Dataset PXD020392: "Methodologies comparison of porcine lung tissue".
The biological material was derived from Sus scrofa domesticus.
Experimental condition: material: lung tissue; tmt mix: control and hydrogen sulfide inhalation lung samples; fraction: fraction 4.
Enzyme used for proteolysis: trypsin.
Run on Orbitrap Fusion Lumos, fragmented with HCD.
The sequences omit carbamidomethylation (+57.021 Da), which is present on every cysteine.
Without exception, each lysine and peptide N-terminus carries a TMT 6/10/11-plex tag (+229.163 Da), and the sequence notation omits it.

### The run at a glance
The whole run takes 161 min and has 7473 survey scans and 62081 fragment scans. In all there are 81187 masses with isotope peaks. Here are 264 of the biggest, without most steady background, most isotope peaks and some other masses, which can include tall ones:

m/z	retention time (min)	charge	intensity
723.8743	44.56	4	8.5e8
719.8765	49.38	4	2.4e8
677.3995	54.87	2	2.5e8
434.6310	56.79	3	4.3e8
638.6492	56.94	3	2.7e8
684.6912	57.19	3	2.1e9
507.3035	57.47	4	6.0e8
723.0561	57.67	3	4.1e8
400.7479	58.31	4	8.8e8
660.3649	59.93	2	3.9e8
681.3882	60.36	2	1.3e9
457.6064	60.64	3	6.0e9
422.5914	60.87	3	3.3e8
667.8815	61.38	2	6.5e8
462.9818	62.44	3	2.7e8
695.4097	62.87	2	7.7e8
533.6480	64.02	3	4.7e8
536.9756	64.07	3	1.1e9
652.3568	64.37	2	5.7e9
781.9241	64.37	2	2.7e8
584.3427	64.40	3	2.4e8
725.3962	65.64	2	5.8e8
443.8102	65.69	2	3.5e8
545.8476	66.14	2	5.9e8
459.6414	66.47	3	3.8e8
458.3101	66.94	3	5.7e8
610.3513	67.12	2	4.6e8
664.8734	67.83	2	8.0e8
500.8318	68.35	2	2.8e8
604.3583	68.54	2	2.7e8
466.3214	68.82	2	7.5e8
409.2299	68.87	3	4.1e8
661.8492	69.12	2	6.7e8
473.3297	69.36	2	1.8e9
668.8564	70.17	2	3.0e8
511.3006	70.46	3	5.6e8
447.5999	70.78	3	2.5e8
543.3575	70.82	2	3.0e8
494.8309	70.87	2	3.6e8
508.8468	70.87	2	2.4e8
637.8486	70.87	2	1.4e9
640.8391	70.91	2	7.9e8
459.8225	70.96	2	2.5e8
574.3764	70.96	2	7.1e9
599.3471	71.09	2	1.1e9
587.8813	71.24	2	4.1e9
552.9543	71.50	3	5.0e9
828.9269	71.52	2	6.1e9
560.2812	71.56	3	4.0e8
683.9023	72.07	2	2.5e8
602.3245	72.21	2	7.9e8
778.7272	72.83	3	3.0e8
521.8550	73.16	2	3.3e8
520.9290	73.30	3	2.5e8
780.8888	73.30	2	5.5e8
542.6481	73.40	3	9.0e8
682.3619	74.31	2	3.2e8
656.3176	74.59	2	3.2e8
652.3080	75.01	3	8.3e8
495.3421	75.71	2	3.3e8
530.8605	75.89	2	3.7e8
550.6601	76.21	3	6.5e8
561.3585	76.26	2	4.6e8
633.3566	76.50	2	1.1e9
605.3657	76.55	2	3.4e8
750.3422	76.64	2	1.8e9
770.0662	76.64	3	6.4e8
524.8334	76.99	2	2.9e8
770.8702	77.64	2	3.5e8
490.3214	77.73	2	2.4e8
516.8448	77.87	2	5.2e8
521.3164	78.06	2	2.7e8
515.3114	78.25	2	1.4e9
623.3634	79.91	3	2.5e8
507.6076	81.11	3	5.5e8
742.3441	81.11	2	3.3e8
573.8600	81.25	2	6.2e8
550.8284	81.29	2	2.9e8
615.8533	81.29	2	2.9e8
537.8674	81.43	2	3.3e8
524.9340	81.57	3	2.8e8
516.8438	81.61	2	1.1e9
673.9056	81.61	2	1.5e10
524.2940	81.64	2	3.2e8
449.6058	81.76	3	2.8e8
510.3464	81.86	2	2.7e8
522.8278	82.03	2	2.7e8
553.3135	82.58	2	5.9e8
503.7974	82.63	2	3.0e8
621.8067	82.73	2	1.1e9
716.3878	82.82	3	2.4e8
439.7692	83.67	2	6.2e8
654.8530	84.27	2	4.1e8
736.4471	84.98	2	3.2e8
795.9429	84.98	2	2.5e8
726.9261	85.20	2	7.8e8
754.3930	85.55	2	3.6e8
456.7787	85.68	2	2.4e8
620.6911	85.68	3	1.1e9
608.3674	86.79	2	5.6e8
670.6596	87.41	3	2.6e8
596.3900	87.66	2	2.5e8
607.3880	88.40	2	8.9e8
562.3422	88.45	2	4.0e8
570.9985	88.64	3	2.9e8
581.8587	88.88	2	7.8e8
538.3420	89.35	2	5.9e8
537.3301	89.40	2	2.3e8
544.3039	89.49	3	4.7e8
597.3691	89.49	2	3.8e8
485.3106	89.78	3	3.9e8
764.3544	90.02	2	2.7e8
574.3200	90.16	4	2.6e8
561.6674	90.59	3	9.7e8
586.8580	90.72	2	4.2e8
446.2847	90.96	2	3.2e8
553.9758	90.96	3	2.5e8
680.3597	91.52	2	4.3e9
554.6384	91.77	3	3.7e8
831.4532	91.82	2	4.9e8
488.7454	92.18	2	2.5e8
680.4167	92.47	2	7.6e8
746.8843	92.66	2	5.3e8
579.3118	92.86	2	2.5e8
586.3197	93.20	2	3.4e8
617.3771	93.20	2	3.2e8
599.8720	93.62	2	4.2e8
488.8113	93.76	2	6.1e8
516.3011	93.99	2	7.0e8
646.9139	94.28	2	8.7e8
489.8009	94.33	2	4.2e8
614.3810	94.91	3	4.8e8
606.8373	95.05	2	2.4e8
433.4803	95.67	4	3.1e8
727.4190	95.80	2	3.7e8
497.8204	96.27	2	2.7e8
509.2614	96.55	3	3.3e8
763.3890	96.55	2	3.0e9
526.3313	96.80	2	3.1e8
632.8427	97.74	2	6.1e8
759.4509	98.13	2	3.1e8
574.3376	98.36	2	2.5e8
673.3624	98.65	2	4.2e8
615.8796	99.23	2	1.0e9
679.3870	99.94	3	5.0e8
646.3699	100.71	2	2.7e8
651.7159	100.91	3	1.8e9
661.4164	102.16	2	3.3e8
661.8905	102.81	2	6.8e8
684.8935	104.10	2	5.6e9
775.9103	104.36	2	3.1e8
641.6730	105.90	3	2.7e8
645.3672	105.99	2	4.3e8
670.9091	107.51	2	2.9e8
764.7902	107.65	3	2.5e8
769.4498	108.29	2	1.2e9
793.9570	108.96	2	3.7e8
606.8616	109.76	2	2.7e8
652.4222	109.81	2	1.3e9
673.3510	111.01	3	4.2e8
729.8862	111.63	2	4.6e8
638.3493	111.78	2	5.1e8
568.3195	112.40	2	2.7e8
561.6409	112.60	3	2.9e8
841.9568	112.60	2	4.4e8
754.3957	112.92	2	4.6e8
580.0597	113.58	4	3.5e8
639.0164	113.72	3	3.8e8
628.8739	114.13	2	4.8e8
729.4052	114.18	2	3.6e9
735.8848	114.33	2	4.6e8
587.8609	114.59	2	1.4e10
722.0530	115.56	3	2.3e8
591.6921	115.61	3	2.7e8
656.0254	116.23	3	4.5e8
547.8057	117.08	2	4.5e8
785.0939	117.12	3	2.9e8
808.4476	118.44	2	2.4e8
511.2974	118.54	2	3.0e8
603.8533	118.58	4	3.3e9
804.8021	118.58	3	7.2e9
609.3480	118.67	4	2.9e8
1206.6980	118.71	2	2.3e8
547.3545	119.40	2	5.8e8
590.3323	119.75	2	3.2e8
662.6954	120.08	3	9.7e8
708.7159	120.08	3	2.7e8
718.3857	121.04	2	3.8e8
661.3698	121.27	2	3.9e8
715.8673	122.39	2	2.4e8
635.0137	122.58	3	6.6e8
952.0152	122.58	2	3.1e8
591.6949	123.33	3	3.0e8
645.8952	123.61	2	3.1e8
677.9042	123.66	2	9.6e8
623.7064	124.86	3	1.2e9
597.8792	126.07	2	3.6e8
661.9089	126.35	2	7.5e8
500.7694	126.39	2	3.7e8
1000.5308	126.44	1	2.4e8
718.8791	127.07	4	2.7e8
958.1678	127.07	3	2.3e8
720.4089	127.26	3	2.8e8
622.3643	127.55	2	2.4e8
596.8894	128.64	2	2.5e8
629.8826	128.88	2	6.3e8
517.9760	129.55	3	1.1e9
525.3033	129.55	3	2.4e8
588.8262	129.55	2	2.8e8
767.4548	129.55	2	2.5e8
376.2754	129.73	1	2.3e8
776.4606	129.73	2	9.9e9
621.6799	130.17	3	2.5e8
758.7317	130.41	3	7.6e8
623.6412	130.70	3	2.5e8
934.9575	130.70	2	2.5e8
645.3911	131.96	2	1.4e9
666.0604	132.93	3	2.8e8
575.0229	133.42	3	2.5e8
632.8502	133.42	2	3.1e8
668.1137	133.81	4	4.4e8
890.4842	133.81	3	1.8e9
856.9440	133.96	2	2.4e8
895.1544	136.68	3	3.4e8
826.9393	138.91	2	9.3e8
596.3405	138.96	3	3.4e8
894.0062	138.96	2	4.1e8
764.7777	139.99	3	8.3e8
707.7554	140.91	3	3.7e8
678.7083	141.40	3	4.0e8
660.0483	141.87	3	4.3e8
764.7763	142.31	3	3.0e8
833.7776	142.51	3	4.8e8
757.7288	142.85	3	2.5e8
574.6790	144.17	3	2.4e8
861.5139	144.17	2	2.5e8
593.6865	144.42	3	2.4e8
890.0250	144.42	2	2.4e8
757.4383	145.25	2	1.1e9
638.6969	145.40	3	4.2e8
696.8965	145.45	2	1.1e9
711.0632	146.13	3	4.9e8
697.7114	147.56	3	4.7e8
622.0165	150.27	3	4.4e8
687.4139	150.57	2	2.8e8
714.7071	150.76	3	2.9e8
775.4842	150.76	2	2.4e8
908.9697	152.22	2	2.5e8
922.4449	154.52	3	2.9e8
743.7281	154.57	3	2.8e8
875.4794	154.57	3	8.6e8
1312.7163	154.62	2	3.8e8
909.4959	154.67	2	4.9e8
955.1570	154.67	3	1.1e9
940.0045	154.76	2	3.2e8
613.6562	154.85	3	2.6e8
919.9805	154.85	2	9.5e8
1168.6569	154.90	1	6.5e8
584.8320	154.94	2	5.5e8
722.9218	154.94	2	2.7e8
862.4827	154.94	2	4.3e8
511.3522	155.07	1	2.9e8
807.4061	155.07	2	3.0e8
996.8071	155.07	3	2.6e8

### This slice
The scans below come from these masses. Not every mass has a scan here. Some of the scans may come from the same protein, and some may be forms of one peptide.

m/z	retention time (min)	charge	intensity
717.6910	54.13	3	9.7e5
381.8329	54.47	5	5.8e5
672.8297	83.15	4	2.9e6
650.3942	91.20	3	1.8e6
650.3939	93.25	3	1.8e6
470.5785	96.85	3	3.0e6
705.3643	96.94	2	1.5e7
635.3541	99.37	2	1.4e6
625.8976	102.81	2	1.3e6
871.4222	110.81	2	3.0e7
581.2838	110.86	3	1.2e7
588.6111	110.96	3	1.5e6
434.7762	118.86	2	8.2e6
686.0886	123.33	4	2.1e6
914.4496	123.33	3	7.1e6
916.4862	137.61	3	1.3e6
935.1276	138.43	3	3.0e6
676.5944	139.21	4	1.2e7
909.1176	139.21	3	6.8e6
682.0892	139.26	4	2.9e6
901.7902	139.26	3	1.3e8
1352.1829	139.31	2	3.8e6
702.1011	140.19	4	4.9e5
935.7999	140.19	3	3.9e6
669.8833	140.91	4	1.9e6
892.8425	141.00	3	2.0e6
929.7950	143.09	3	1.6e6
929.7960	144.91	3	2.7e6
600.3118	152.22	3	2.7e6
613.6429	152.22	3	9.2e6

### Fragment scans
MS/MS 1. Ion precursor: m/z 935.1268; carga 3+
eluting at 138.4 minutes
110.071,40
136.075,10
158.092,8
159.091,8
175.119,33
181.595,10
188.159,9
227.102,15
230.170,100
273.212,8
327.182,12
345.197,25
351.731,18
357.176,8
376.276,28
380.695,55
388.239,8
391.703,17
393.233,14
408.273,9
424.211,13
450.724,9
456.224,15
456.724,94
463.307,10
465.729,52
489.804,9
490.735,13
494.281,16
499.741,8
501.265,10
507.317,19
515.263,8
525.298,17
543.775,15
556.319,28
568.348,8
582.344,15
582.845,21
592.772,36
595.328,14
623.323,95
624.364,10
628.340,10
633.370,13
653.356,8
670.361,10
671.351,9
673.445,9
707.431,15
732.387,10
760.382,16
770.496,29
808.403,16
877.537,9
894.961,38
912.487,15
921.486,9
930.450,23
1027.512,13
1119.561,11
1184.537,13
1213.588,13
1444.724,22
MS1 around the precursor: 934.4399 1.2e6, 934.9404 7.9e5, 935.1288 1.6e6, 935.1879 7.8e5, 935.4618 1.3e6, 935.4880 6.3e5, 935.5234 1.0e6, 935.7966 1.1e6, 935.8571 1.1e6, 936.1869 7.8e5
Call: YTEHST[Dehydrated]VGLAQQWDQLDQLGM[Oxidation]R
Posterior probability: 35%
Other possibilities: none found
Interpreted peaks: 175.119 is y(1) | 393.233 is b(1) | 494.281 is b(2) | 623.323 is b(3) | 760.382 is b(4) | 380.695 is b(4)++ | 424.211 is b(5)++ | 930.450 is b(6) | 465.729 is b(6)++ | 515.263 is b(7)++ | 543.775 is b(8)++ | 158.092 is y(1)-NH3 | 556.319 is y(5)-CH4SO | 671.351 is y(6)-CH4SO | 912.487 is y(8)-CH4SO | 1027.512 is y(9)-CH4SO | 1213.588 is y(10)-CH4SO | 456.724 is b(6)-H2O++ | 595.328 is a(3) | 732.387 is a(4) | 357.176 is int DQL | 110.071 is imm(H) | 136.075 is imm(Y) | 159.091 is imm(W) | 230.170 is tag ion

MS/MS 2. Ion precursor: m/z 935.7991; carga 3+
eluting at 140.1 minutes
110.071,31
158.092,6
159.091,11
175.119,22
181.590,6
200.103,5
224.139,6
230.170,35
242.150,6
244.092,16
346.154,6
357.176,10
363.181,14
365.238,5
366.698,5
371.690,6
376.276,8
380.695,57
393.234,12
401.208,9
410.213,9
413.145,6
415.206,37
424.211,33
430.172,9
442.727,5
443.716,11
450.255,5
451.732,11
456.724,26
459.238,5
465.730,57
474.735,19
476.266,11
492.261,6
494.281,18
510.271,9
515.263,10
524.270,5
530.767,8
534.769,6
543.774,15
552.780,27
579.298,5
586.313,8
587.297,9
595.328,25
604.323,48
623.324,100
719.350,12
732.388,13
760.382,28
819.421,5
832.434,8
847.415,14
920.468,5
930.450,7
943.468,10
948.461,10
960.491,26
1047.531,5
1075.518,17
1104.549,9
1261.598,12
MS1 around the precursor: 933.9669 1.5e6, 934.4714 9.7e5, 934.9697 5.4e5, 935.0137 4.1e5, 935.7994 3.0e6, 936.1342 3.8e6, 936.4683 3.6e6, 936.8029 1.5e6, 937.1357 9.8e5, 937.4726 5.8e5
Call: YTEHSTVGLAQQWDQLDQLGMR
Posterior probability: 99%
Other possibilities: none found
Interpreted peaks: 175.119 is y(1) | 363.181 is y(3) | 476.266 is y(4) | 604.323 is y(5) | 719.350 is y(6) | 832.434 is y(7) | 960.491 is y(8) | 1075.518 is y(9) | 1261.598 is y(10) | 393.234 is b(1) | 494.281 is b(2) | 623.324 is b(3) | 760.382 is b(4) | 380.695 is b(4)++ | 847.415 is b(5) | 424.211 is b(5)++ | 948.461 is b(6) | 474.735 is b(6)++ | 1047.531 is b(7) | 524.270 is b(7)++ | 1104.549 is b(8) | 552.780 is b(8)++ | 158.092 is y(1)-NH3 | 346.154 is y(3)-NH3 | 459.238 is y(4)-NH3 | 587.297 is y(5)-NH3 | 943.468 is y(8)-NH3 | 920.468 is y(16)-H2O++ | 371.690 is b(4)-H2O++ | 415.206 is b(5)-H2O++ | 930.450 is b(6)-H2O | 465.730 is b(6)-H2O++ | 515.263 is b(7)-H2O++ | 543.774 is b(8)-H2O++ | 365.238 is a(1) | 595.328 is a(3) | 732.388 is a(4) | 819.421 is a(5) | 200.103 is int AQ | 242.150 is int QL | 244.092 is int DQ | 357.176 is int DQL | 430.172 is int QWD | 110.071 is imm(H) | 159.091 is imm(W) | 230.170 is tag ion

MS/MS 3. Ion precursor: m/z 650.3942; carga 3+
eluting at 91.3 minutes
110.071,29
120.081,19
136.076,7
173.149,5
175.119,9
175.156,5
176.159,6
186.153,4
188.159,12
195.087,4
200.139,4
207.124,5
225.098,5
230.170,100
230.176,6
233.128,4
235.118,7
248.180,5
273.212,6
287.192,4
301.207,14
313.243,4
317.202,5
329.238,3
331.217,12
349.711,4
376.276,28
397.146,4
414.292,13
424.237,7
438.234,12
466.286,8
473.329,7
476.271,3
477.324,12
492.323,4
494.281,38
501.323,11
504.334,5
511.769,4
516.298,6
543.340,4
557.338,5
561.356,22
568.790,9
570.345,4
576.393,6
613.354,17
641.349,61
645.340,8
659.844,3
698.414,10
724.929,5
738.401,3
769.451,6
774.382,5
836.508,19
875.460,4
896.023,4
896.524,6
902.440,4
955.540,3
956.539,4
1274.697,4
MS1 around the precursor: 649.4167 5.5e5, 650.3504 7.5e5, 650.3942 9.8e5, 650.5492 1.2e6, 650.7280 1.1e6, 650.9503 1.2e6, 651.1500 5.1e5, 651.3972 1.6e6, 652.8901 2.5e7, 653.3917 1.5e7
Call: ALSS[Dehydrated]EGKPYVTK
Posterior probability: 75%
Other possibilities: ALSSE[Dehydrated]GKPYVTK (10%)
The fragments leave the site open.
Interpreted peaks (top candidate): 376.276 is y(1) | 477.324 is y(2) | 576.393 is y(3) | 836.508 is y(5) | 724.929 is y(9)++ | 301.207 is b(1) | 414.292 is b(2) | 501.323 is b(3) | 570.345 is b(4) | 557.338 is b(7)++ | 738.401 is b(6)-H2O | 273.212 is a(1) | 473.329 is a(3) | 613.354 is int S[Dehydrated]EGK | 136.076 is imm(Y) | 230.170 is tag ion

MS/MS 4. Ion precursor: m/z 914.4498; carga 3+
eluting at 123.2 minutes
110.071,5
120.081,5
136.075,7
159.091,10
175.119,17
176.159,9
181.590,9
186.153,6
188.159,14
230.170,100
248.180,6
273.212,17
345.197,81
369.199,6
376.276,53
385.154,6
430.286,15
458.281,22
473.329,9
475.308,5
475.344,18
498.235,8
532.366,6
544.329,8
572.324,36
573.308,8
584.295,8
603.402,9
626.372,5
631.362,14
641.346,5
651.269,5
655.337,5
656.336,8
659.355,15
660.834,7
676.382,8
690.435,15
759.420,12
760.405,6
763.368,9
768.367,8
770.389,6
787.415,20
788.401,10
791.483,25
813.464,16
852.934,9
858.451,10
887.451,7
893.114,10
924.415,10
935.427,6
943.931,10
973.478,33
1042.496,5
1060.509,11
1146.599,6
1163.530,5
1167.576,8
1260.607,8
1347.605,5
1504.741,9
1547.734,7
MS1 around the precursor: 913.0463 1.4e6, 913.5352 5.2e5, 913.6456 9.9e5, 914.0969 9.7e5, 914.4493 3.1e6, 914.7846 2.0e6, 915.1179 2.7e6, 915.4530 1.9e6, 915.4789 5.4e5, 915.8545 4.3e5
Call: DLNSQADSLM[Oxidation]TSSAFDTSQVK with a sodium ion in place of a proton (+21.982 Da); the site is not settled
Posterior probability: 90%
Other possibilities: none found
Interpreted peaks: 376.276 is y(1) | 475.344 is y(2) | 603.402 is y(3) | 690.435 is y(4) | 791.483 is y(5) | 1146.599 is y(8) | 660.834 is y(10)++ | 345.197 is b(1) | 458.281 is b(2) | 572.324 is b(3) | 659.355 is b(4) | 787.415 is b(5) | 858.451 is b(6) | 973.478 is b(7) | 1060.509 is b(8) | 1504.741 is y(12)-CH4SO | 641.346 is b(4)-H2O | 770.389 is b(5)-NH3 | 1042.496 is b(8)-H2O | 430.286 is a(2) | 544.329 is a(3) | 631.362 is a(4) | 759.420 is a(5) | 893.114 is p-CH4SO+++ | 120.081 is imm(F) | 230.170 is tag ion

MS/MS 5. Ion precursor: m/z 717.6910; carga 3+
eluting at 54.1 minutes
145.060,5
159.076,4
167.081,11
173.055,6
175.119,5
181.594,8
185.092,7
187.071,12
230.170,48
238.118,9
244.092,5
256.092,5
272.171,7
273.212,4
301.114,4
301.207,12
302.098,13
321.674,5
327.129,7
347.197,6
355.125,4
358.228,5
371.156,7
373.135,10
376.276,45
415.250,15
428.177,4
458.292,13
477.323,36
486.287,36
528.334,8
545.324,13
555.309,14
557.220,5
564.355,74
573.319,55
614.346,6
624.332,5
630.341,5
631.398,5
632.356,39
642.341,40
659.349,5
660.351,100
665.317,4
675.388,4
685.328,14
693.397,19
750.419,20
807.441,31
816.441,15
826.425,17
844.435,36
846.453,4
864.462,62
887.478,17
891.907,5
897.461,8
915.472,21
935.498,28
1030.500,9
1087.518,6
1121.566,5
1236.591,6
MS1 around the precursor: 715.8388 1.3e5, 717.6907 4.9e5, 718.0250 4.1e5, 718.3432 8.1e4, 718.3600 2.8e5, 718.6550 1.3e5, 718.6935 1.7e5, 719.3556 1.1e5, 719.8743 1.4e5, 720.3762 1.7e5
Call: AGGASSPSAN[Deamidated]GEAGGGESTK
Posterior probability: 99%
Other possibilities: none found
Interpreted peaks: 376.276 is y(1) | 477.323 is y(2) | 564.355 is y(3) | 693.397 is y(4) | 750.419 is y(5) | 807.441 is y(6) | 864.462 is y(7) | 935.498 is y(8) | 1121.566 is y(10) | 1236.591 is y(11) | 301.207 is b(1) | 358.228 is b(2) | 415.250 is b(3) | 486.287 is b(4) | 573.319 is b(5) | 660.351 is b(6) | 844.435 is b(8) | 915.472 is b(9) | 1030.500 is b(10) | 1087.518 is b(11) | 675.388 is y(4)-H2O | 846.453 is y(7)-H2O | 555.309 is b(5)-H2O | 642.341 is b(6)-H2O | 826.425 is b(8)-H2O | 897.461 is b(9)-H2O | 273.212 is a(1) | 458.292 is a(4) | 545.324 is a(5) | 632.356 is a(6) | 816.441 is a(8) | 887.478 is a(9) | 145.060 is int N[Deamidated]G-CO | 159.076 is int AS | 167.081 is int SP-H2O | 173.055 is int N[Deamidated]G | 185.092 is int SP | 187.071 is int AN[Deamidated] | 244.092 is int AN[Deamidated]G | 301.114 is int GGGE | 302.098 is int N[Deamidated]GE | 371.156 is int PSAN[Deamidated] | 373.135 is int AN[Deamidated]GE | 428.177 is int PSAN[Deamidated]G | 557.220 is int PSAN[Deamidated]GE | 230.170 is tag ion

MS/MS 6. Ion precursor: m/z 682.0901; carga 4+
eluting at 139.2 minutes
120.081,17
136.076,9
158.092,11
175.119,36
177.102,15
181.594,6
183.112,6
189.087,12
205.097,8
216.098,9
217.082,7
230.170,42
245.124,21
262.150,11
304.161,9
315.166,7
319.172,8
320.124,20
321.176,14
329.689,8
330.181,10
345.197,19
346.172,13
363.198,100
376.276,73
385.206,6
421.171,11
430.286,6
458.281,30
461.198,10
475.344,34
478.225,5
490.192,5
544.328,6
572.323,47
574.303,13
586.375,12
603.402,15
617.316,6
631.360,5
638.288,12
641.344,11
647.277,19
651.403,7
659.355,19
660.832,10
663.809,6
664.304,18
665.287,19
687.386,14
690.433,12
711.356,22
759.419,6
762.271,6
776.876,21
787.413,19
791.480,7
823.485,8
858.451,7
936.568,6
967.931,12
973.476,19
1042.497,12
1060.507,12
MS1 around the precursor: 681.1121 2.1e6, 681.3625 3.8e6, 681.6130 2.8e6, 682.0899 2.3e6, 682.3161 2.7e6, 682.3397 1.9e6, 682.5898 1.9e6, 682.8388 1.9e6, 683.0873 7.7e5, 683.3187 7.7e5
Against scan 4, this peptide measures about 16.00 Da lighter. Shared peaks include scan 4's b(7), b(8), y(1), y(2), y(3), y(4), y(5) and y(10)++.
Call: DLNSQADSLMTSSAFDTSQVK and a sodium ion in place of a proton (+21.982 Da), position not fixed by the fragments
Posterior probability: 90%
Other possibilities: none found
Interpreted peaks: 376.276 is y(1) | 475.344 is y(2) | 603.402 is y(3) | 690.433 is y(4) | 791.480 is y(5) | 617.316 is y(9)++ | 660.832 is y(10)++ | 711.356 is y(11)++ | 776.876 is y(12)++ | 345.197 is b(1) | 458.281 is b(2) | 572.323 is b(3) | 659.355 is b(4) | 787.413 is b(5) | 858.451 is b(6) | 973.476 is b(7) | 1060.507 is b(8) | 586.375 is y(3)-NH3 | 641.344 is b(4)-H2O | 1042.497 is b(8)-H2O | 430.286 is a(2) | 544.328 is a(3) | 631.360 is a(4) | 759.419 is a(5) | 189.087 is int TS | 216.098 is int SQ | 315.166 is int LNS | 120.081 is imm(F) | 230.170 is tag ion

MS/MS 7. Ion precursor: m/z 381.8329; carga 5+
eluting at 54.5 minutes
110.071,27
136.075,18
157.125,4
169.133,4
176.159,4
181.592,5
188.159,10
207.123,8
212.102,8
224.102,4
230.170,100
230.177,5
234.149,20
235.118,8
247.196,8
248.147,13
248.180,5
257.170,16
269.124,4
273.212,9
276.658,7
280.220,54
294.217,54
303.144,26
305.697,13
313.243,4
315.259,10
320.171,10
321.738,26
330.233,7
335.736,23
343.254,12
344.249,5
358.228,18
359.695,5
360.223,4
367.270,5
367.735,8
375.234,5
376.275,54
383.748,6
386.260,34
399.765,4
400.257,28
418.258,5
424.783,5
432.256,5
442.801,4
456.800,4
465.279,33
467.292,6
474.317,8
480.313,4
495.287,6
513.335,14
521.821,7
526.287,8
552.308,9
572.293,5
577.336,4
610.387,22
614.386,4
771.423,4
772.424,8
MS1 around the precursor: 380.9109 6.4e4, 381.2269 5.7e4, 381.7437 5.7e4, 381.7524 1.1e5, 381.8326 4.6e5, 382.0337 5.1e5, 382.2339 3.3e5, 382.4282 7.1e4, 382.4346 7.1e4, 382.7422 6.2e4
Call: KM[Oxidation]EIYRPHK
Posterior probability: 99%
Other possibilities: none found
Interpreted peaks: 376.275 is y(1) | 513.335 is y(2) | 257.170 is y(2)++ | 610.387 is y(3) | 305.697 is y(3)++ | 383.748 is y(4)++ | 465.279 is y(5)++ | 521.821 is y(6)++ | 294.217 is b(1)++ | 367.735 is b(2)++ | 432.256 is b(3)++ | 375.234 is y(4)-NH3++ | 577.336 is y(7)-H2O++ | 110.071 is imm(H) | 136.075 is imm(Y) | 230.170 is tag ion

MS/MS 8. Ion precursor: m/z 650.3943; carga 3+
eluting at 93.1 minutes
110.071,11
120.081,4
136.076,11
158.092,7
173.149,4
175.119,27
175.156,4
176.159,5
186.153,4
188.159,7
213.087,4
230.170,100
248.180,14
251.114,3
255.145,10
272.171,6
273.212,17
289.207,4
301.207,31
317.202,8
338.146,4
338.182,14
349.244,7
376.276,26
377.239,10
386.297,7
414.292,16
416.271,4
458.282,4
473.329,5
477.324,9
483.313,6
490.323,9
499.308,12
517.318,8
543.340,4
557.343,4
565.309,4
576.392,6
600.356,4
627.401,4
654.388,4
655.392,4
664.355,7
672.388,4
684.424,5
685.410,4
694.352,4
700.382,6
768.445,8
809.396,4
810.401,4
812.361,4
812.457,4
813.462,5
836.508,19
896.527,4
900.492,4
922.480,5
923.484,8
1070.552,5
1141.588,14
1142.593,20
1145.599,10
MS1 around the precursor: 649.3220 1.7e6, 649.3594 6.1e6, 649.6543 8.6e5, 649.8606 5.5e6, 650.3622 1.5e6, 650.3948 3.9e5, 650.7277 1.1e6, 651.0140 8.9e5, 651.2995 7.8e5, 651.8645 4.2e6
Call: ALS[Dehydrated]SEGKPYVTK
Posterior probability: 70%
Other possibilities: ALSS[Dehydrated]EGKPYVTK (15%)
The fragments leave the site open.
Interpreted peaks (top candidate): 376.276 is y(1) | 477.324 is y(2) | 576.392 is y(3) | 836.508 is y(5) | 768.445 is y(10)++ | 301.207 is b(1) | 414.292 is b(2) | 483.313 is b(3) | 557.343 is b(7)++ | 273.212 is a(1) | 386.297 is a(2) | 136.076 is imm(Y) | 230.170 is tag ion

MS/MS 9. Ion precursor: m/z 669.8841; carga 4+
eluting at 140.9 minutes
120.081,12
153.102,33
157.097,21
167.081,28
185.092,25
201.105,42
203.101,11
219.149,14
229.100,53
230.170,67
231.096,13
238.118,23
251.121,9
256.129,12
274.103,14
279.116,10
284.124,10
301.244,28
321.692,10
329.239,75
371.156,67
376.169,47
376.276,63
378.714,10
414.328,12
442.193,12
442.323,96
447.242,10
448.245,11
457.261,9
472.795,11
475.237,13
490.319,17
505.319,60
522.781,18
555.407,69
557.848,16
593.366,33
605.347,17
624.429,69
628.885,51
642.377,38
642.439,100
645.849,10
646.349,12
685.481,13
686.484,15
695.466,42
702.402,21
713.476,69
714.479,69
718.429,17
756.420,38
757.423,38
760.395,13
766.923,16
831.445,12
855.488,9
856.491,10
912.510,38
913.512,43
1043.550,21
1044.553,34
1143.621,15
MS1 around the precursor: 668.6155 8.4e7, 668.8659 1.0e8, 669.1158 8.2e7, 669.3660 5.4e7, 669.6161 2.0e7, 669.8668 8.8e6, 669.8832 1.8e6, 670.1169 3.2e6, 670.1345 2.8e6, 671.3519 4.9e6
Call: KIEDLGAAM[Oxidation]EEALILDNK
Posterior probability: 90%
Other possibilities: none found
Interpreted peaks: 376.276 is y(1) | 490.319 is y(2) | 605.347 is y(3) | 718.429 is y(4) | 472.795 is b(4)++ | 557.848 is b(6)++ | 593.366 is b(7)++ | 628.885 is b(8)++ | 702.402 is b(9)++ | 766.923 is b(10)++ | 831.445 is b(11)++ | 230.170 is tag ion

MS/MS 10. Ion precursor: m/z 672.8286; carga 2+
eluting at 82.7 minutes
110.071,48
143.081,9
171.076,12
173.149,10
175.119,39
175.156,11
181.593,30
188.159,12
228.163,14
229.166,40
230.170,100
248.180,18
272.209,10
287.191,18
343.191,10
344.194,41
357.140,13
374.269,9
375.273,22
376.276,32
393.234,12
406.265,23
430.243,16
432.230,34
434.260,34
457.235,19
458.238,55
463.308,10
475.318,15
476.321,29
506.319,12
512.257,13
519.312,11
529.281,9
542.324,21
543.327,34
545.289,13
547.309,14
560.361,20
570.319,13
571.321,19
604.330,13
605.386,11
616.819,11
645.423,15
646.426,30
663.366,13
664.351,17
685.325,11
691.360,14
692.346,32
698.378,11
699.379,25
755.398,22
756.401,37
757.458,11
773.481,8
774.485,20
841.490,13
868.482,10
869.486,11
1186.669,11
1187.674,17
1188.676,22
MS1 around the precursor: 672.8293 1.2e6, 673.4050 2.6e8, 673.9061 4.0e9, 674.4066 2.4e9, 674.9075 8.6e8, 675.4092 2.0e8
Call: unidentified

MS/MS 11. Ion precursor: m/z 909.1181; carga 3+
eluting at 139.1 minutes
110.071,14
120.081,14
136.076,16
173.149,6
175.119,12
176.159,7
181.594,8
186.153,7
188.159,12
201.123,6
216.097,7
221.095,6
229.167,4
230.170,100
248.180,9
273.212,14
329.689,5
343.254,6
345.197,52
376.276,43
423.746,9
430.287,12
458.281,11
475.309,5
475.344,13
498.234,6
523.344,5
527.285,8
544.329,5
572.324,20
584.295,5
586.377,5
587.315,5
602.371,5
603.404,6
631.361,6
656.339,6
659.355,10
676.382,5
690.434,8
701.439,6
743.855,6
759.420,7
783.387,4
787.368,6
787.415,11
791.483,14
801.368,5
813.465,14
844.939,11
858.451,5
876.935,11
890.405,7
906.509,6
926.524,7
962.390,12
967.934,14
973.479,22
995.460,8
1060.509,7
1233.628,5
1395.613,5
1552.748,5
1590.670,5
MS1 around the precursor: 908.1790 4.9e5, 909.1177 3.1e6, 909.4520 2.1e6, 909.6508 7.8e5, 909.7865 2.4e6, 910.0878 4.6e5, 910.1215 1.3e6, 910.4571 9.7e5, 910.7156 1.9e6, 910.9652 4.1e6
The same neutral mass and time as scan 6, whose b(5), b(6), b(7), b(8), y(2), y(3), y(4) and y(5) are here too. So this is probably the same peptide, though this scan can't settle it alone.
Call: not identified

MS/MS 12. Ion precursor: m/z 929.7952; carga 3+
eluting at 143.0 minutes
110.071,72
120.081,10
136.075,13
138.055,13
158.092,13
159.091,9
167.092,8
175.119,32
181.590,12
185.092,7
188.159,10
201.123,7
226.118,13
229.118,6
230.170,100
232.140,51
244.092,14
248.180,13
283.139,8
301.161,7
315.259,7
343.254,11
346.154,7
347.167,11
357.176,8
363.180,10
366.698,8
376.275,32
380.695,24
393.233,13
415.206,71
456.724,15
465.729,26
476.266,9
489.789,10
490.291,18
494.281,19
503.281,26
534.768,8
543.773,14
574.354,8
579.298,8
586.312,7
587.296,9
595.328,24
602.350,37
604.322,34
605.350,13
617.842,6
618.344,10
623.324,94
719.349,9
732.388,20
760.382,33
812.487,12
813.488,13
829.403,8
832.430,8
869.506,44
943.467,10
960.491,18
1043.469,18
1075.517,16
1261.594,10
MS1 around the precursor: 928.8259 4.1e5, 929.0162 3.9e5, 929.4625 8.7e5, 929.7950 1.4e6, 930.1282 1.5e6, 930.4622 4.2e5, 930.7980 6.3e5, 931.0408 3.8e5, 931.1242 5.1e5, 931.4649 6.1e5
Relative to scan 2, this peptide measures about 18.01 Da lighter. Recurring here: that scan's y(3), y(4), y(5), y(6), y(7), y(8), y(9) and y(10). Shifted by that mass, divided by the ion's charge: scan 2's b(5) to 829.403, b(5)++ to 415.206, b(6)++ to 465.729, b(8)++ to 543.773.
Call: YTEHS[Dehydrated]TVGLAQQWDQLDQLGMR
Posterior probability: 90%
Other possibilities: none found
Interpreted peaks: 175.119 is y(1) | 363.180 is y(3) | 476.266 is y(4) | 604.322 is y(5) | 719.349 is y(6) | 832.430 is y(7) | 960.491 is y(8) | 1075.517 is y(9) | 1261.594 is y(10) | 393.233 is b(1) | 494.281 is b(2) | 623.324 is b(3) | 760.382 is b(4) | 380.695 is b(4)++ | 829.403 is b(5) | 415.206 is b(5)++ | 465.729 is b(6)++ | 543.773 is b(8)++ | 158.092 is y(1)-NH3 | 346.154 is y(3)-NH3 | 587.296 is y(5)-NH3 | 943.467 is y(8)-NH3 | 456.724 is b(6)-H2O++ | 534.768 is b(8)-H2O++ | 595.328 is a(3) | 732.388 is a(4) | 201.123 is int TV | 229.118 is int LD | 244.092 is int DQ | 357.176 is int DQL | 110.071 is imm(H) | 136.075 is imm(Y) | 159.091 is imm(W) | 230.170 is tag ion

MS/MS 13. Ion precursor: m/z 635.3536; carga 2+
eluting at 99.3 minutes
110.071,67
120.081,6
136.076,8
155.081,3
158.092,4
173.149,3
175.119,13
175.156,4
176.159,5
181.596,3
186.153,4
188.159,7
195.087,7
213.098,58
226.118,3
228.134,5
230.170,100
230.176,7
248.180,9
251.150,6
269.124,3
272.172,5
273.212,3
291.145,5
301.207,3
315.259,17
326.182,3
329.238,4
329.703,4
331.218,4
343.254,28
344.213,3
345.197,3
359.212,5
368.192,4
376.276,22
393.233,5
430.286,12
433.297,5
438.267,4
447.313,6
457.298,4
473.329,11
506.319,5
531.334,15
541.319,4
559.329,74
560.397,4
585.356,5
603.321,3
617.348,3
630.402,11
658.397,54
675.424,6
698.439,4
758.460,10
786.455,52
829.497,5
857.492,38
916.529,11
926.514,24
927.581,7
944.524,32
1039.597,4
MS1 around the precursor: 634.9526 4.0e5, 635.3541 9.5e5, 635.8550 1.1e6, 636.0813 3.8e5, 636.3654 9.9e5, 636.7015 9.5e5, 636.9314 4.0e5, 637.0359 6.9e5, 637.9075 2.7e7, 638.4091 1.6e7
Call: LSEVQASLHG
Posterior probability: 99%
Other possibilities: none found
Interpreted peaks: 213.098 is y(2) | 326.182 is y(3) | 343.254 is b(1) | 430.286 is b(2) | 559.329 is b(3) | 658.397 is b(4) | 786.455 is b(5) | 857.492 is b(6) | 944.524 is b(7) | 195.087 is y(2)-H2O | 541.319 is b(3)-H2O | 926.514 is b(7)-H2O | 1039.597 is b(8)-H2O | 315.259 is a(1) | 531.334 is a(3) | 630.402 is a(4) | 758.460 is a(5) | 829.497 is a(6) | 916.529 is a(7) | 228.134 is int VQ | 251.150 is int LH | 110.071 is imm(H) | 230.170 is tag ion

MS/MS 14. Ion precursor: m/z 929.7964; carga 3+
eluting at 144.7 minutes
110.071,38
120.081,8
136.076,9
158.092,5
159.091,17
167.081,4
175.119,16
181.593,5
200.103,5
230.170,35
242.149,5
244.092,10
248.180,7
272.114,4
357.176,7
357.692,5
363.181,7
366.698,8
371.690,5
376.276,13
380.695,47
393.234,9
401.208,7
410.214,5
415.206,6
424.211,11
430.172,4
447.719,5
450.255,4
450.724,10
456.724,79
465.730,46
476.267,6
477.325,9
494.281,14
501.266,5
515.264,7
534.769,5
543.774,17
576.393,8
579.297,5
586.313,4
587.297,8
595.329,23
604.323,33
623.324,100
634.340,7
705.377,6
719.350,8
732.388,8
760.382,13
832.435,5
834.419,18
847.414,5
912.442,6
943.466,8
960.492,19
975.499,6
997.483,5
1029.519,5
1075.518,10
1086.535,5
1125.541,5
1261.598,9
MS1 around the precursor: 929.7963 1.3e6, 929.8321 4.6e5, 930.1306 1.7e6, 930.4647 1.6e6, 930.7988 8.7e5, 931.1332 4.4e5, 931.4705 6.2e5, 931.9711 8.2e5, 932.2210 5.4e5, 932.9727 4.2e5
The same precursor as scan 12, but 2 min later. A modification may sit on another residue here, which would move the fragments between the two sites. Shared peaks include scan 12's y(3), y(4), y(5), y(6), y(7), y(8), y(9) and y(10).
Call: YTEHST[Dehydrated]VGLAQQWDQLDQLGMR
Posterior probability: 85%
Other possibilities: YTEHS[Dehydrated]TVGLAQQWDQLDQLGMR (5%)
The fragments leave the site open.
Interpreted peaks (top candidate): 175.119 is y(1) | 363.181 is y(3) | 476.267 is y(4) | 604.323 is y(5) | 719.350 is y(6) | 832.435 is y(7) | 960.492 is y(8) | 1075.518 is y(9) | 1261.598 is y(10) | 393.234 is b(1) | 494.281 is b(2) | 623.324 is b(3) | 760.382 is b(4) | 380.695 is b(4)++ | 847.414 is b(5) | 424.211 is b(5)++ | 465.730 is b(6)++ | 1029.519 is b(7) | 515.264 is b(7)++ | 1086.535 is b(8) | 543.774 is b(8)++ | 158.092 is y(1)-NH3 | 587.297 is y(5)-NH3 | 943.466 is y(8)-NH3 | 371.690 is b(4)-H2O++ | 415.206 is b(5)-H2O++ | 912.442 is b(6)-H2O | 456.724 is b(6)-H2O++ | 534.769 is b(8)-H2O++ | 595.329 is a(3) | 732.388 is a(4) | 200.103 is int AQ | 242.149 is int QL | 244.092 is int DQ | 357.176 is int DQL | 430.172 is int QWD | 110.071 is imm(H) | 136.076 is imm(Y) | 159.091 is imm(W) | 230.170 is tag ion

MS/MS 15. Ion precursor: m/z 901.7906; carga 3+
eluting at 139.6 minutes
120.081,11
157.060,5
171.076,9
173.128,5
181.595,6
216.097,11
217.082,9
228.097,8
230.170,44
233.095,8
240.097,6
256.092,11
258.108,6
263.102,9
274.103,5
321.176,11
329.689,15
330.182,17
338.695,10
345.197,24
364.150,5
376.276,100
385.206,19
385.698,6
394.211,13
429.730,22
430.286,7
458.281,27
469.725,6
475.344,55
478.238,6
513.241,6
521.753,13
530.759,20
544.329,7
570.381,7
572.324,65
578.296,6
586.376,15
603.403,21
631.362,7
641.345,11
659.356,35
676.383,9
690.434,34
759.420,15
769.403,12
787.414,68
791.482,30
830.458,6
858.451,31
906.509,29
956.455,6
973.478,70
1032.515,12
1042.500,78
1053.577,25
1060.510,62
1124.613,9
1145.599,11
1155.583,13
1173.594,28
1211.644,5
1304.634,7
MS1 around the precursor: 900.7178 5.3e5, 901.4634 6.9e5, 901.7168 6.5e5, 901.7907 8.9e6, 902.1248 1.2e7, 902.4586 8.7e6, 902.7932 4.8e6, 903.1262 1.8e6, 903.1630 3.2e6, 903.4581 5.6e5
Compared with scan 6, the neutral mass is about 21.98 Da lighter. Recurring here: scan 6's b(6), b(7), b(8), y(1), y(2), y(3), y(4) and y(5).
Call: DLNSQADSLMTSSAFDTSQVK
Posterior probability: 99%
Other possibilities: none found
Interpreted peaks: 376.276 is y(1) | 475.344 is y(2) | 603.403 is y(3) | 690.434 is y(4) | 791.482 is y(5) | 906.509 is y(6) | 1053.577 is y(7) | 1124.613 is y(8) | 1211.644 is y(9) | 345.197 is b(1) | 458.281 is b(2) | 572.324 is b(3) | 659.356 is b(4) | 787.414 is b(5) | 858.451 is b(6) | 973.478 is b(7) | 1060.510 is b(8) | 1173.594 is b(9) | 1304.634 is b(10) | 586.376 is y(3)-NH3 | 641.345 is b(4)-H2O | 769.403 is b(5)-H2O | 956.455 is b(7)-NH3 | 1042.500 is b(8)-H2O | 1155.583 is b(9)-H2O | 430.286 is a(2) | 544.329 is a(3) | 631.362 is a(4) | 759.420 is a(5) | 830.458 is a(6) | 1032.515 is a(8) | 1145.599 is a(9) | 216.097 is int SQ | 217.082 is int DT | 233.095 is int MT | 256.092 is int ADS-H2O | 263.102 is int FD | 274.103 is int ADS | 364.150 is int FDT | 120.081 is imm(F) | 230.170 is tag ion

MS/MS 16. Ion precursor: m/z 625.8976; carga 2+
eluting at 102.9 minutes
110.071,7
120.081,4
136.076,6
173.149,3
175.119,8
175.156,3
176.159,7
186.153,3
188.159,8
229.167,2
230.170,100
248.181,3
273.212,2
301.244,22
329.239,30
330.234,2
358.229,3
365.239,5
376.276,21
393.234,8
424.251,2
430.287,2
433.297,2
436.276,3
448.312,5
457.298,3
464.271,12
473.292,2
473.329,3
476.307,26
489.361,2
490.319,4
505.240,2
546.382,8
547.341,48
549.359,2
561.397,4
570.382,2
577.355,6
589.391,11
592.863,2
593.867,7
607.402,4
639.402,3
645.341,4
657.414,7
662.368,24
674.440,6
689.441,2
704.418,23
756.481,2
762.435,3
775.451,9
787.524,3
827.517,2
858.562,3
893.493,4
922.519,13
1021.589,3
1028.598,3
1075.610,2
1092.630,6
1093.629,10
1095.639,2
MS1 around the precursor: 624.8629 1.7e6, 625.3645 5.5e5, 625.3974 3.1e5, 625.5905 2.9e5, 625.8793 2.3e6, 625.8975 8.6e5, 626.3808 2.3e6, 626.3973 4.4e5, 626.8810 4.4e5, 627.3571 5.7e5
Call: YAIQGLK
Posterior probability: 99%
Other possibilities: none found
Interpreted peaks: 376.276 is y(1) | 489.361 is y(2) | 546.382 is y(3) | 674.440 is y(4) | 787.524 is y(5) | 858.562 is y(6) | 393.234 is b(1) | 464.271 is b(2) | 577.355 is b(3) | 762.435 is b(5) | 657.414 is y(4)-NH3 | 365.239 is a(1) | 436.276 is a(2) | 549.359 is a(3) | 136.076 is imm(Y) | 230.170 is tag ion

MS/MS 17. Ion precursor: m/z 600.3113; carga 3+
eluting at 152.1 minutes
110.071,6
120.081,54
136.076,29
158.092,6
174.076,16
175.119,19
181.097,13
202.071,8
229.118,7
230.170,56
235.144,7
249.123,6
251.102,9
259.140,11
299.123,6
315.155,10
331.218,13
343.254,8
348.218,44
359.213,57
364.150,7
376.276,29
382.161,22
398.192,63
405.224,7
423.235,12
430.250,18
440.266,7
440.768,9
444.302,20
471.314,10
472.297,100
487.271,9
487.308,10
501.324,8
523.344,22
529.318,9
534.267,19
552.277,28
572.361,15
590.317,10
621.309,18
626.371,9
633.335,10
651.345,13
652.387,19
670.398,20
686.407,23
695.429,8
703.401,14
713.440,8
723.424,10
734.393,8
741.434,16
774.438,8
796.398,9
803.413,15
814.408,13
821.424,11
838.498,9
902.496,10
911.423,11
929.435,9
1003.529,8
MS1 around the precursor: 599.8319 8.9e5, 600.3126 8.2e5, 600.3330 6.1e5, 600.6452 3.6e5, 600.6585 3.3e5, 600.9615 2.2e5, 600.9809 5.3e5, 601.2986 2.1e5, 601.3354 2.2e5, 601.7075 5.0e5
Call: ELPTAFD[Dehydrated]YVEFTR
Posterior probability: 80%
Other possibilities: none found
Interpreted peaks: 175.119 is y(1) | 423.235 is y(3) | 552.277 is y(4) | 651.345 is y(5) | 814.408 is y(6) | 911.423 is y(7) | 359.213 is b(1) | 472.297 is b(2) | 670.398 is b(4) | 741.434 is b(5) | 158.092 is y(1)-NH3 | 259.140 is y(2)-NH3 | 405.224 is y(3)-H2O | 534.267 is y(4)-H2O | 633.335 is y(5)-H2O | 796.398 is y(6)-H2O | 652.387 is b(4)-H2O | 723.424 is b(5)-H2O | 331.218 is a(1) | 444.302 is a(2) | 713.440 is a(5) | 229.118 is int VE | 249.123 is int FT | 120.081 is imm(F) | 136.076 is imm(Y) | 230.170 is tag ion

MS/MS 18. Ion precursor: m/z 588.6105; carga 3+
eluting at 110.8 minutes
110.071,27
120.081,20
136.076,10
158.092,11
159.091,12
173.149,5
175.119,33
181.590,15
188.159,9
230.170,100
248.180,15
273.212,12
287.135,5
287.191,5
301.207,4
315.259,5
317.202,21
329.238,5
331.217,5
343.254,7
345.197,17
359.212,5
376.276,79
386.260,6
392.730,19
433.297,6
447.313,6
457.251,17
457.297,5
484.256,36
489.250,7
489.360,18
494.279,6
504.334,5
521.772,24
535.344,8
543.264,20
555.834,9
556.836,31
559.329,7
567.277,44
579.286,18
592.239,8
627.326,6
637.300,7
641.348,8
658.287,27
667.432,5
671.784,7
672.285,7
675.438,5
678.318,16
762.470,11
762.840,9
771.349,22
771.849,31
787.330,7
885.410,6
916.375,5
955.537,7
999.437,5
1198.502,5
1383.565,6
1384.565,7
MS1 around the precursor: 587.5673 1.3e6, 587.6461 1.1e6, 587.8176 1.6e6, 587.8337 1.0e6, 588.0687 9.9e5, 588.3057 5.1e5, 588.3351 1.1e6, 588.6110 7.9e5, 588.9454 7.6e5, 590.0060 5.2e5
Call: DM[Oxidation]DDEESWIK with a sodium ion in place of a proton (+21.982 Da) (unlocalised)
Posterior probability: 90%
Other possibilities: none found
Interpreted peaks: 376.276 is y(1) | 489.360 is y(2) | 675.438 is y(3) | 762.470 is y(4) | 457.251 is y(5)++ | 521.772 is y(6)++ | 579.286 is y(7)++ | 345.197 is b(1) | 543.264 is b(3)-CH4SO | 658.287 is b(4)-CH4SO | 787.330 is b(5)-CH4SO | 317.202 is a(1) | 567.277 is p-CH4SO+++ | 159.091 is imm(W) | 230.170 is tag ion

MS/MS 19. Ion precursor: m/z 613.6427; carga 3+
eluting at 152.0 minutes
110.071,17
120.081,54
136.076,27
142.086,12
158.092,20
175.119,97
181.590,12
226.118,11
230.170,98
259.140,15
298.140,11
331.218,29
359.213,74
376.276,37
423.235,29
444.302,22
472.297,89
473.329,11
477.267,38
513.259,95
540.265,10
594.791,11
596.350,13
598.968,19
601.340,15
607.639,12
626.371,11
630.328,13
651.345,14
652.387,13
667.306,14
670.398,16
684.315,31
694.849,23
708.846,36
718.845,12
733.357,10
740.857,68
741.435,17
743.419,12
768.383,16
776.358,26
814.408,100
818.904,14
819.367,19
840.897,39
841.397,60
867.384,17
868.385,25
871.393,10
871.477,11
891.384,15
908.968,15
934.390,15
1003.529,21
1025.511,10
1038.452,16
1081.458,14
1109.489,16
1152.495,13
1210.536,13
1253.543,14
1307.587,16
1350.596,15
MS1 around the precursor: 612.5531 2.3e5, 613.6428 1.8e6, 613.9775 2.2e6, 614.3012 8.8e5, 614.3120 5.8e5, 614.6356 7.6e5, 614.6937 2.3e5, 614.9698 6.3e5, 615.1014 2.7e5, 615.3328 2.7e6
Call: ELPTAFDYVEFTR and a sodium ion in place of a proton (+21.982 Da), position not fixed by the fragments
Posterior probability: 90%
Other possibilities: none found
Interpreted peaks: 175.119 is y(1) | 423.235 is y(3) | 651.345 is y(5) | 814.408 is y(6) | 684.315 is y(11)++ | 740.857 is y(12)++ | 359.213 is b(1) | 472.297 is b(2) | 670.398 is b(4) | 741.435 is b(5) | 1025.511 is b(7) | 158.092 is y(1)-NH3 | 259.140 is y(2)-NH3 | 934.390 is y(7)-NH3 | 1081.458 is y(8)-NH3 | 1152.495 is y(9)-NH3 | 1253.543 is y(10)-NH3 | 1350.596 is y(11)-NH3 | 652.387 is b(4)-H2O | 331.218 is a(1) | 444.302 is a(2) | 607.639 is p-H2O+++ | 120.081 is imm(F) | 136.076 is imm(Y) | 230.170 is tag ion

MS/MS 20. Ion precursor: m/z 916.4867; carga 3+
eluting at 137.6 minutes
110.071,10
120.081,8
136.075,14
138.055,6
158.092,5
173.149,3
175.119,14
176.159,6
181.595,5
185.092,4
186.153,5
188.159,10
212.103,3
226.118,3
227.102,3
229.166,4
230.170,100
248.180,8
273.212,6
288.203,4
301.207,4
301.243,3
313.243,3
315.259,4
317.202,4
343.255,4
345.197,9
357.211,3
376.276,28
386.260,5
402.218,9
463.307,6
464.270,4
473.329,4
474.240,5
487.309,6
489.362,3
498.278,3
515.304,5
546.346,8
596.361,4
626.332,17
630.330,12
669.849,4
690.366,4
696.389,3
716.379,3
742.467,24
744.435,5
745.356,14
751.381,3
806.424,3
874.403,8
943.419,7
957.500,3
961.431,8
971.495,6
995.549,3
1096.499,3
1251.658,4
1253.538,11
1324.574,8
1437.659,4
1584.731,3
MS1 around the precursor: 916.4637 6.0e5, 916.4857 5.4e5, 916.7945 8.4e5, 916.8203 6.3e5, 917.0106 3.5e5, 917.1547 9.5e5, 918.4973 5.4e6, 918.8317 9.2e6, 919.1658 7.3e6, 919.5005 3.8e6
Call: DGIDDESYEAIFKPVM[Oxidation]SK
Posterior probability: 99%
Other possibilities: none found
Interpreted peaks: 376.276 is y(1) | 463.307 is y(2) | 345.197 is b(1) | 402.218 is b(2) | 515.304 is b(3) | 630.330 is b(4) | 745.356 is b(5) | 874.403 is b(6) | 961.431 is b(7) | 1253.538 is b(9) | 1324.574 is b(10) | 1437.659 is b(11) | 1584.731 is b(12) | 971.495 is b(13)++ | 546.346 is y(3)-CH4SO | 742.467 is y(5)-CH4SO | 943.419 is b(7)-H2O | 317.202 is a(1) | 487.309 is a(3) | 120.081 is imm(F) | 136.075 is imm(Y) | 230.170 is tag ion

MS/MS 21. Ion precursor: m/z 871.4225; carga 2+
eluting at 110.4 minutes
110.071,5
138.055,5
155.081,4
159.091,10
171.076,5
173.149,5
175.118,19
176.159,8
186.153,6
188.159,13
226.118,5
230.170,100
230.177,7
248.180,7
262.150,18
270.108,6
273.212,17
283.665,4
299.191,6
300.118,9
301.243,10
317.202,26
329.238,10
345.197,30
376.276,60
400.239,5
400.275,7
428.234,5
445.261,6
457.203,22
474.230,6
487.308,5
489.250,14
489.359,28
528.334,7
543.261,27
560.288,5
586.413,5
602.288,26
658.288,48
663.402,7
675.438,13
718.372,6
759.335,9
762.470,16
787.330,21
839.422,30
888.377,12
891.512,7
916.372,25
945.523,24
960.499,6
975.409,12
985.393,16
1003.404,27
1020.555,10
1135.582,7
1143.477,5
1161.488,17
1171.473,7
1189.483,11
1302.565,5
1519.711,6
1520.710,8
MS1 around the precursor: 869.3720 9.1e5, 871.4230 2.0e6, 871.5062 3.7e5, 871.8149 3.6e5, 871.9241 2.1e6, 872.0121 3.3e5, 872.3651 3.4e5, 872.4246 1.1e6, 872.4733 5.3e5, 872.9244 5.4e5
Against scan 18, the neutral mass is about 21.98 Da lighter. The peaks in common include scan 18's b(1), y(1), y(2), y(3) and y(4).
Call: DM[Oxidation]DDEESWIK
Posterior probability: 99%
Other possibilities: none found
Interpreted peaks: 376.276 is y(1) | 489.359 is y(2) | 675.438 is y(3) | 762.470 is y(4) | 891.512 is y(5) | 1020.555 is y(6) | 1135.582 is y(7) | 345.197 is b(1) | 428.234 is b(2)-CH4SO | 543.261 is b(3)-CH4SO | 658.288 is b(4)-CH4SO | 787.330 is b(5)-CH4SO | 916.372 is b(6)-CH4SO | 1003.404 is b(7)-CH4SO | 1189.483 is b(8)-CH4SO | 1302.565 is b(9)-CH4SO | 317.202 is a(1) | 839.422 is p-CH4SO++ | 159.091 is imm(W) | 230.170 is tag ion

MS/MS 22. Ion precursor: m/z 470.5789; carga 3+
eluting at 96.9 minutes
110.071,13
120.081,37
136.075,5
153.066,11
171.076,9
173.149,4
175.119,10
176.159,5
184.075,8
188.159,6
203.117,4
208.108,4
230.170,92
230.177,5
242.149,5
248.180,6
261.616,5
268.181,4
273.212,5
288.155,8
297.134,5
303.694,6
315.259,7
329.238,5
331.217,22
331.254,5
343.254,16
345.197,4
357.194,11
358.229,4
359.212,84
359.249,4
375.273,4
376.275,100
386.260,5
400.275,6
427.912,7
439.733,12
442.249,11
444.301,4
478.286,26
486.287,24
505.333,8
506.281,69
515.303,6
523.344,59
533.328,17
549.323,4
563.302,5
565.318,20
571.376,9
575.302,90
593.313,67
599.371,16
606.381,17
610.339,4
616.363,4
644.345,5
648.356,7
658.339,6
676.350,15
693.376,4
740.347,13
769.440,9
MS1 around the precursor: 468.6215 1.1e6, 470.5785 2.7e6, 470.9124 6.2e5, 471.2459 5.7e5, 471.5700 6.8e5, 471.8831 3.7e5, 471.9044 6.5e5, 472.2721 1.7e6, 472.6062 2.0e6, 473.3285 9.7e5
Call: EFSM[Oxidation]M[Oxidation]FK
Posterior probability: 99%
Other possibilities: none found
Interpreted peaks: 376.275 is y(1) | 523.344 is y(2) | 359.212 is b(1) | 506.281 is b(2) | 593.313 is b(3) | 740.347 is b(4) | 359.249 is y(1)-NH3 | 505.333 is y(2)-H2O | 606.381 is y(3)-CH4SO | 575.302 is b(3)-H2O | 676.350 is b(4)-CH4SO | 331.217 is a(1) | 478.286 is a(2) | 565.318 is a(3) | 120.081 is imm(F) | 230.170 is tag ion

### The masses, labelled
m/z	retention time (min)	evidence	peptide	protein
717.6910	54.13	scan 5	AGGASSPSAN[Deamidated]GEAGGGESTK	DNAJB12
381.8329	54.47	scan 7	KM[Oxidation]EIYRPHK	HDAC1
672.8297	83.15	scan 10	unassigned	-
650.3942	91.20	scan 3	ALSS[Dehydrated]EGKPYVTK (site uncertain)	SPTAN1
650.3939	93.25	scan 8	ALS[Dehydrated]SEGKPYVTK (site uncertain)	SPTAN1
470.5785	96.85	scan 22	EFSM[Oxidation]M[Oxidation]FK	SPTAN1
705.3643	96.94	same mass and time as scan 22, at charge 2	EFSM[Oxidation]M[Oxidation]FK	SPTAN1
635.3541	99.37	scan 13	LSEVQASLHG	DNAJB12
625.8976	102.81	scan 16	YAIQGLK	MMP14
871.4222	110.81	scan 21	DM[Oxidation]DDEESWIK	SPTAN1
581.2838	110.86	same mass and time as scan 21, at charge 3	DM[Oxidation]DDEESWIK	SPTAN1
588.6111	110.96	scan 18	DM[Oxidation]DDEESWIK + a sodium ion in place of a proton (+21.982 Da) (site open)	SPTAN1
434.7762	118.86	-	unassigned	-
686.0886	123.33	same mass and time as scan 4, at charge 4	DLNSQADSLM[Oxidation]TSSAFDTSQVK, carrying a sodium ion in place of a proton (+21.982 Da) at an undetermined site	SPTAN1
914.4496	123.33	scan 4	DLNSQADSLM[Oxidation]TSSAFDTSQVK with a sodium ion in place of a proton (+21.982 Da) (unlocalised)	SPTAN1
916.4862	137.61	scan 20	DGIDDESYEAIFKPVM[Oxidation]SK	HDAC1
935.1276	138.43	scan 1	YTEHST[Dehydrated]VGLAQQWDQLDQLGM[Oxidation]R (only a guess)	SPTAN1, if the peptide is right
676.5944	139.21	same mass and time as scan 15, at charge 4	DLNSQADSLMTSSAFDTSQVK	SPTAN1
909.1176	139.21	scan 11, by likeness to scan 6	DLNSQADSLMTSSAFDTSQVK with a sodium ion in place of a proton (+21.982 Da) (unlocalised)	SPTAN1
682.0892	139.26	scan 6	DLNSQADSLMTSSAFDTSQVK with a sodium ion in place of a proton (+21.982 Da); the site is not settled	SPTAN1
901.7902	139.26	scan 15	DLNSQADSLMTSSAFDTSQVK	SPTAN1
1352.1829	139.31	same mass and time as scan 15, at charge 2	DLNSQADSLMTSSAFDTSQVK	SPTAN1
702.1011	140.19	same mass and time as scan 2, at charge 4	YTEHSTVGLAQQWDQLDQLGMR	SPTAN1
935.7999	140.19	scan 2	YTEHSTVGLAQQWDQLDQLGMR	SPTAN1
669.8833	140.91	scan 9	KIEDLGAAM[Oxidation]EEALILDNK	SPTAN1
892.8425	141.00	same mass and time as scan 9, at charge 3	KIEDLGAAM[Oxidation]EEALILDNK	SPTAN1
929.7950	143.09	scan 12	YTEHS[Dehydrated]TVGLAQQWDQLDQLGMR	SPTAN1
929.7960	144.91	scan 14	YTEHST[Dehydrated]VGLAQQWDQLDQLGMR (site uncertain)	SPTAN1
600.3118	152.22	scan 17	ELPTAFD[Dehydrated]YVEFTR (uncertain)	SPTAN1, if the peptide is right
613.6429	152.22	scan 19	ELPTAFDYVEFTR and a sodium ion in place of a proton (+21.982 Da), position not fixed by the fragments	SPTAN1

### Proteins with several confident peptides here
- Scans 2, 3, 4, 6, 8, 9, 12, 14, 15, 18, 19, 21 and 22: 7 peptides of Spectrin alpha chain, non-erythrocytic 1 (SPTAN1, A0A0B8RZ36). These scans cover residues 1696-1716, 1752-1761, 2244-2283, 2307-2313, 2395-2406 and 2435-2447 of its 2452 residues. Scans 1 and 17 may belong here too.
- Scans 5 and 13: 2 peptides of DnaJ heat shock protein family (Hsp40) member B12 (DNAJB12, A0A4X1T6M4). These scans cover residues 74-93 and 367-376 of its 376 residues.
- Scans 7 and 20: 2 peptides of Histone deacetylase (HDAC1, A0A8D1F368). These scans cover residues 50-58 and 230-247 of its 491 residues.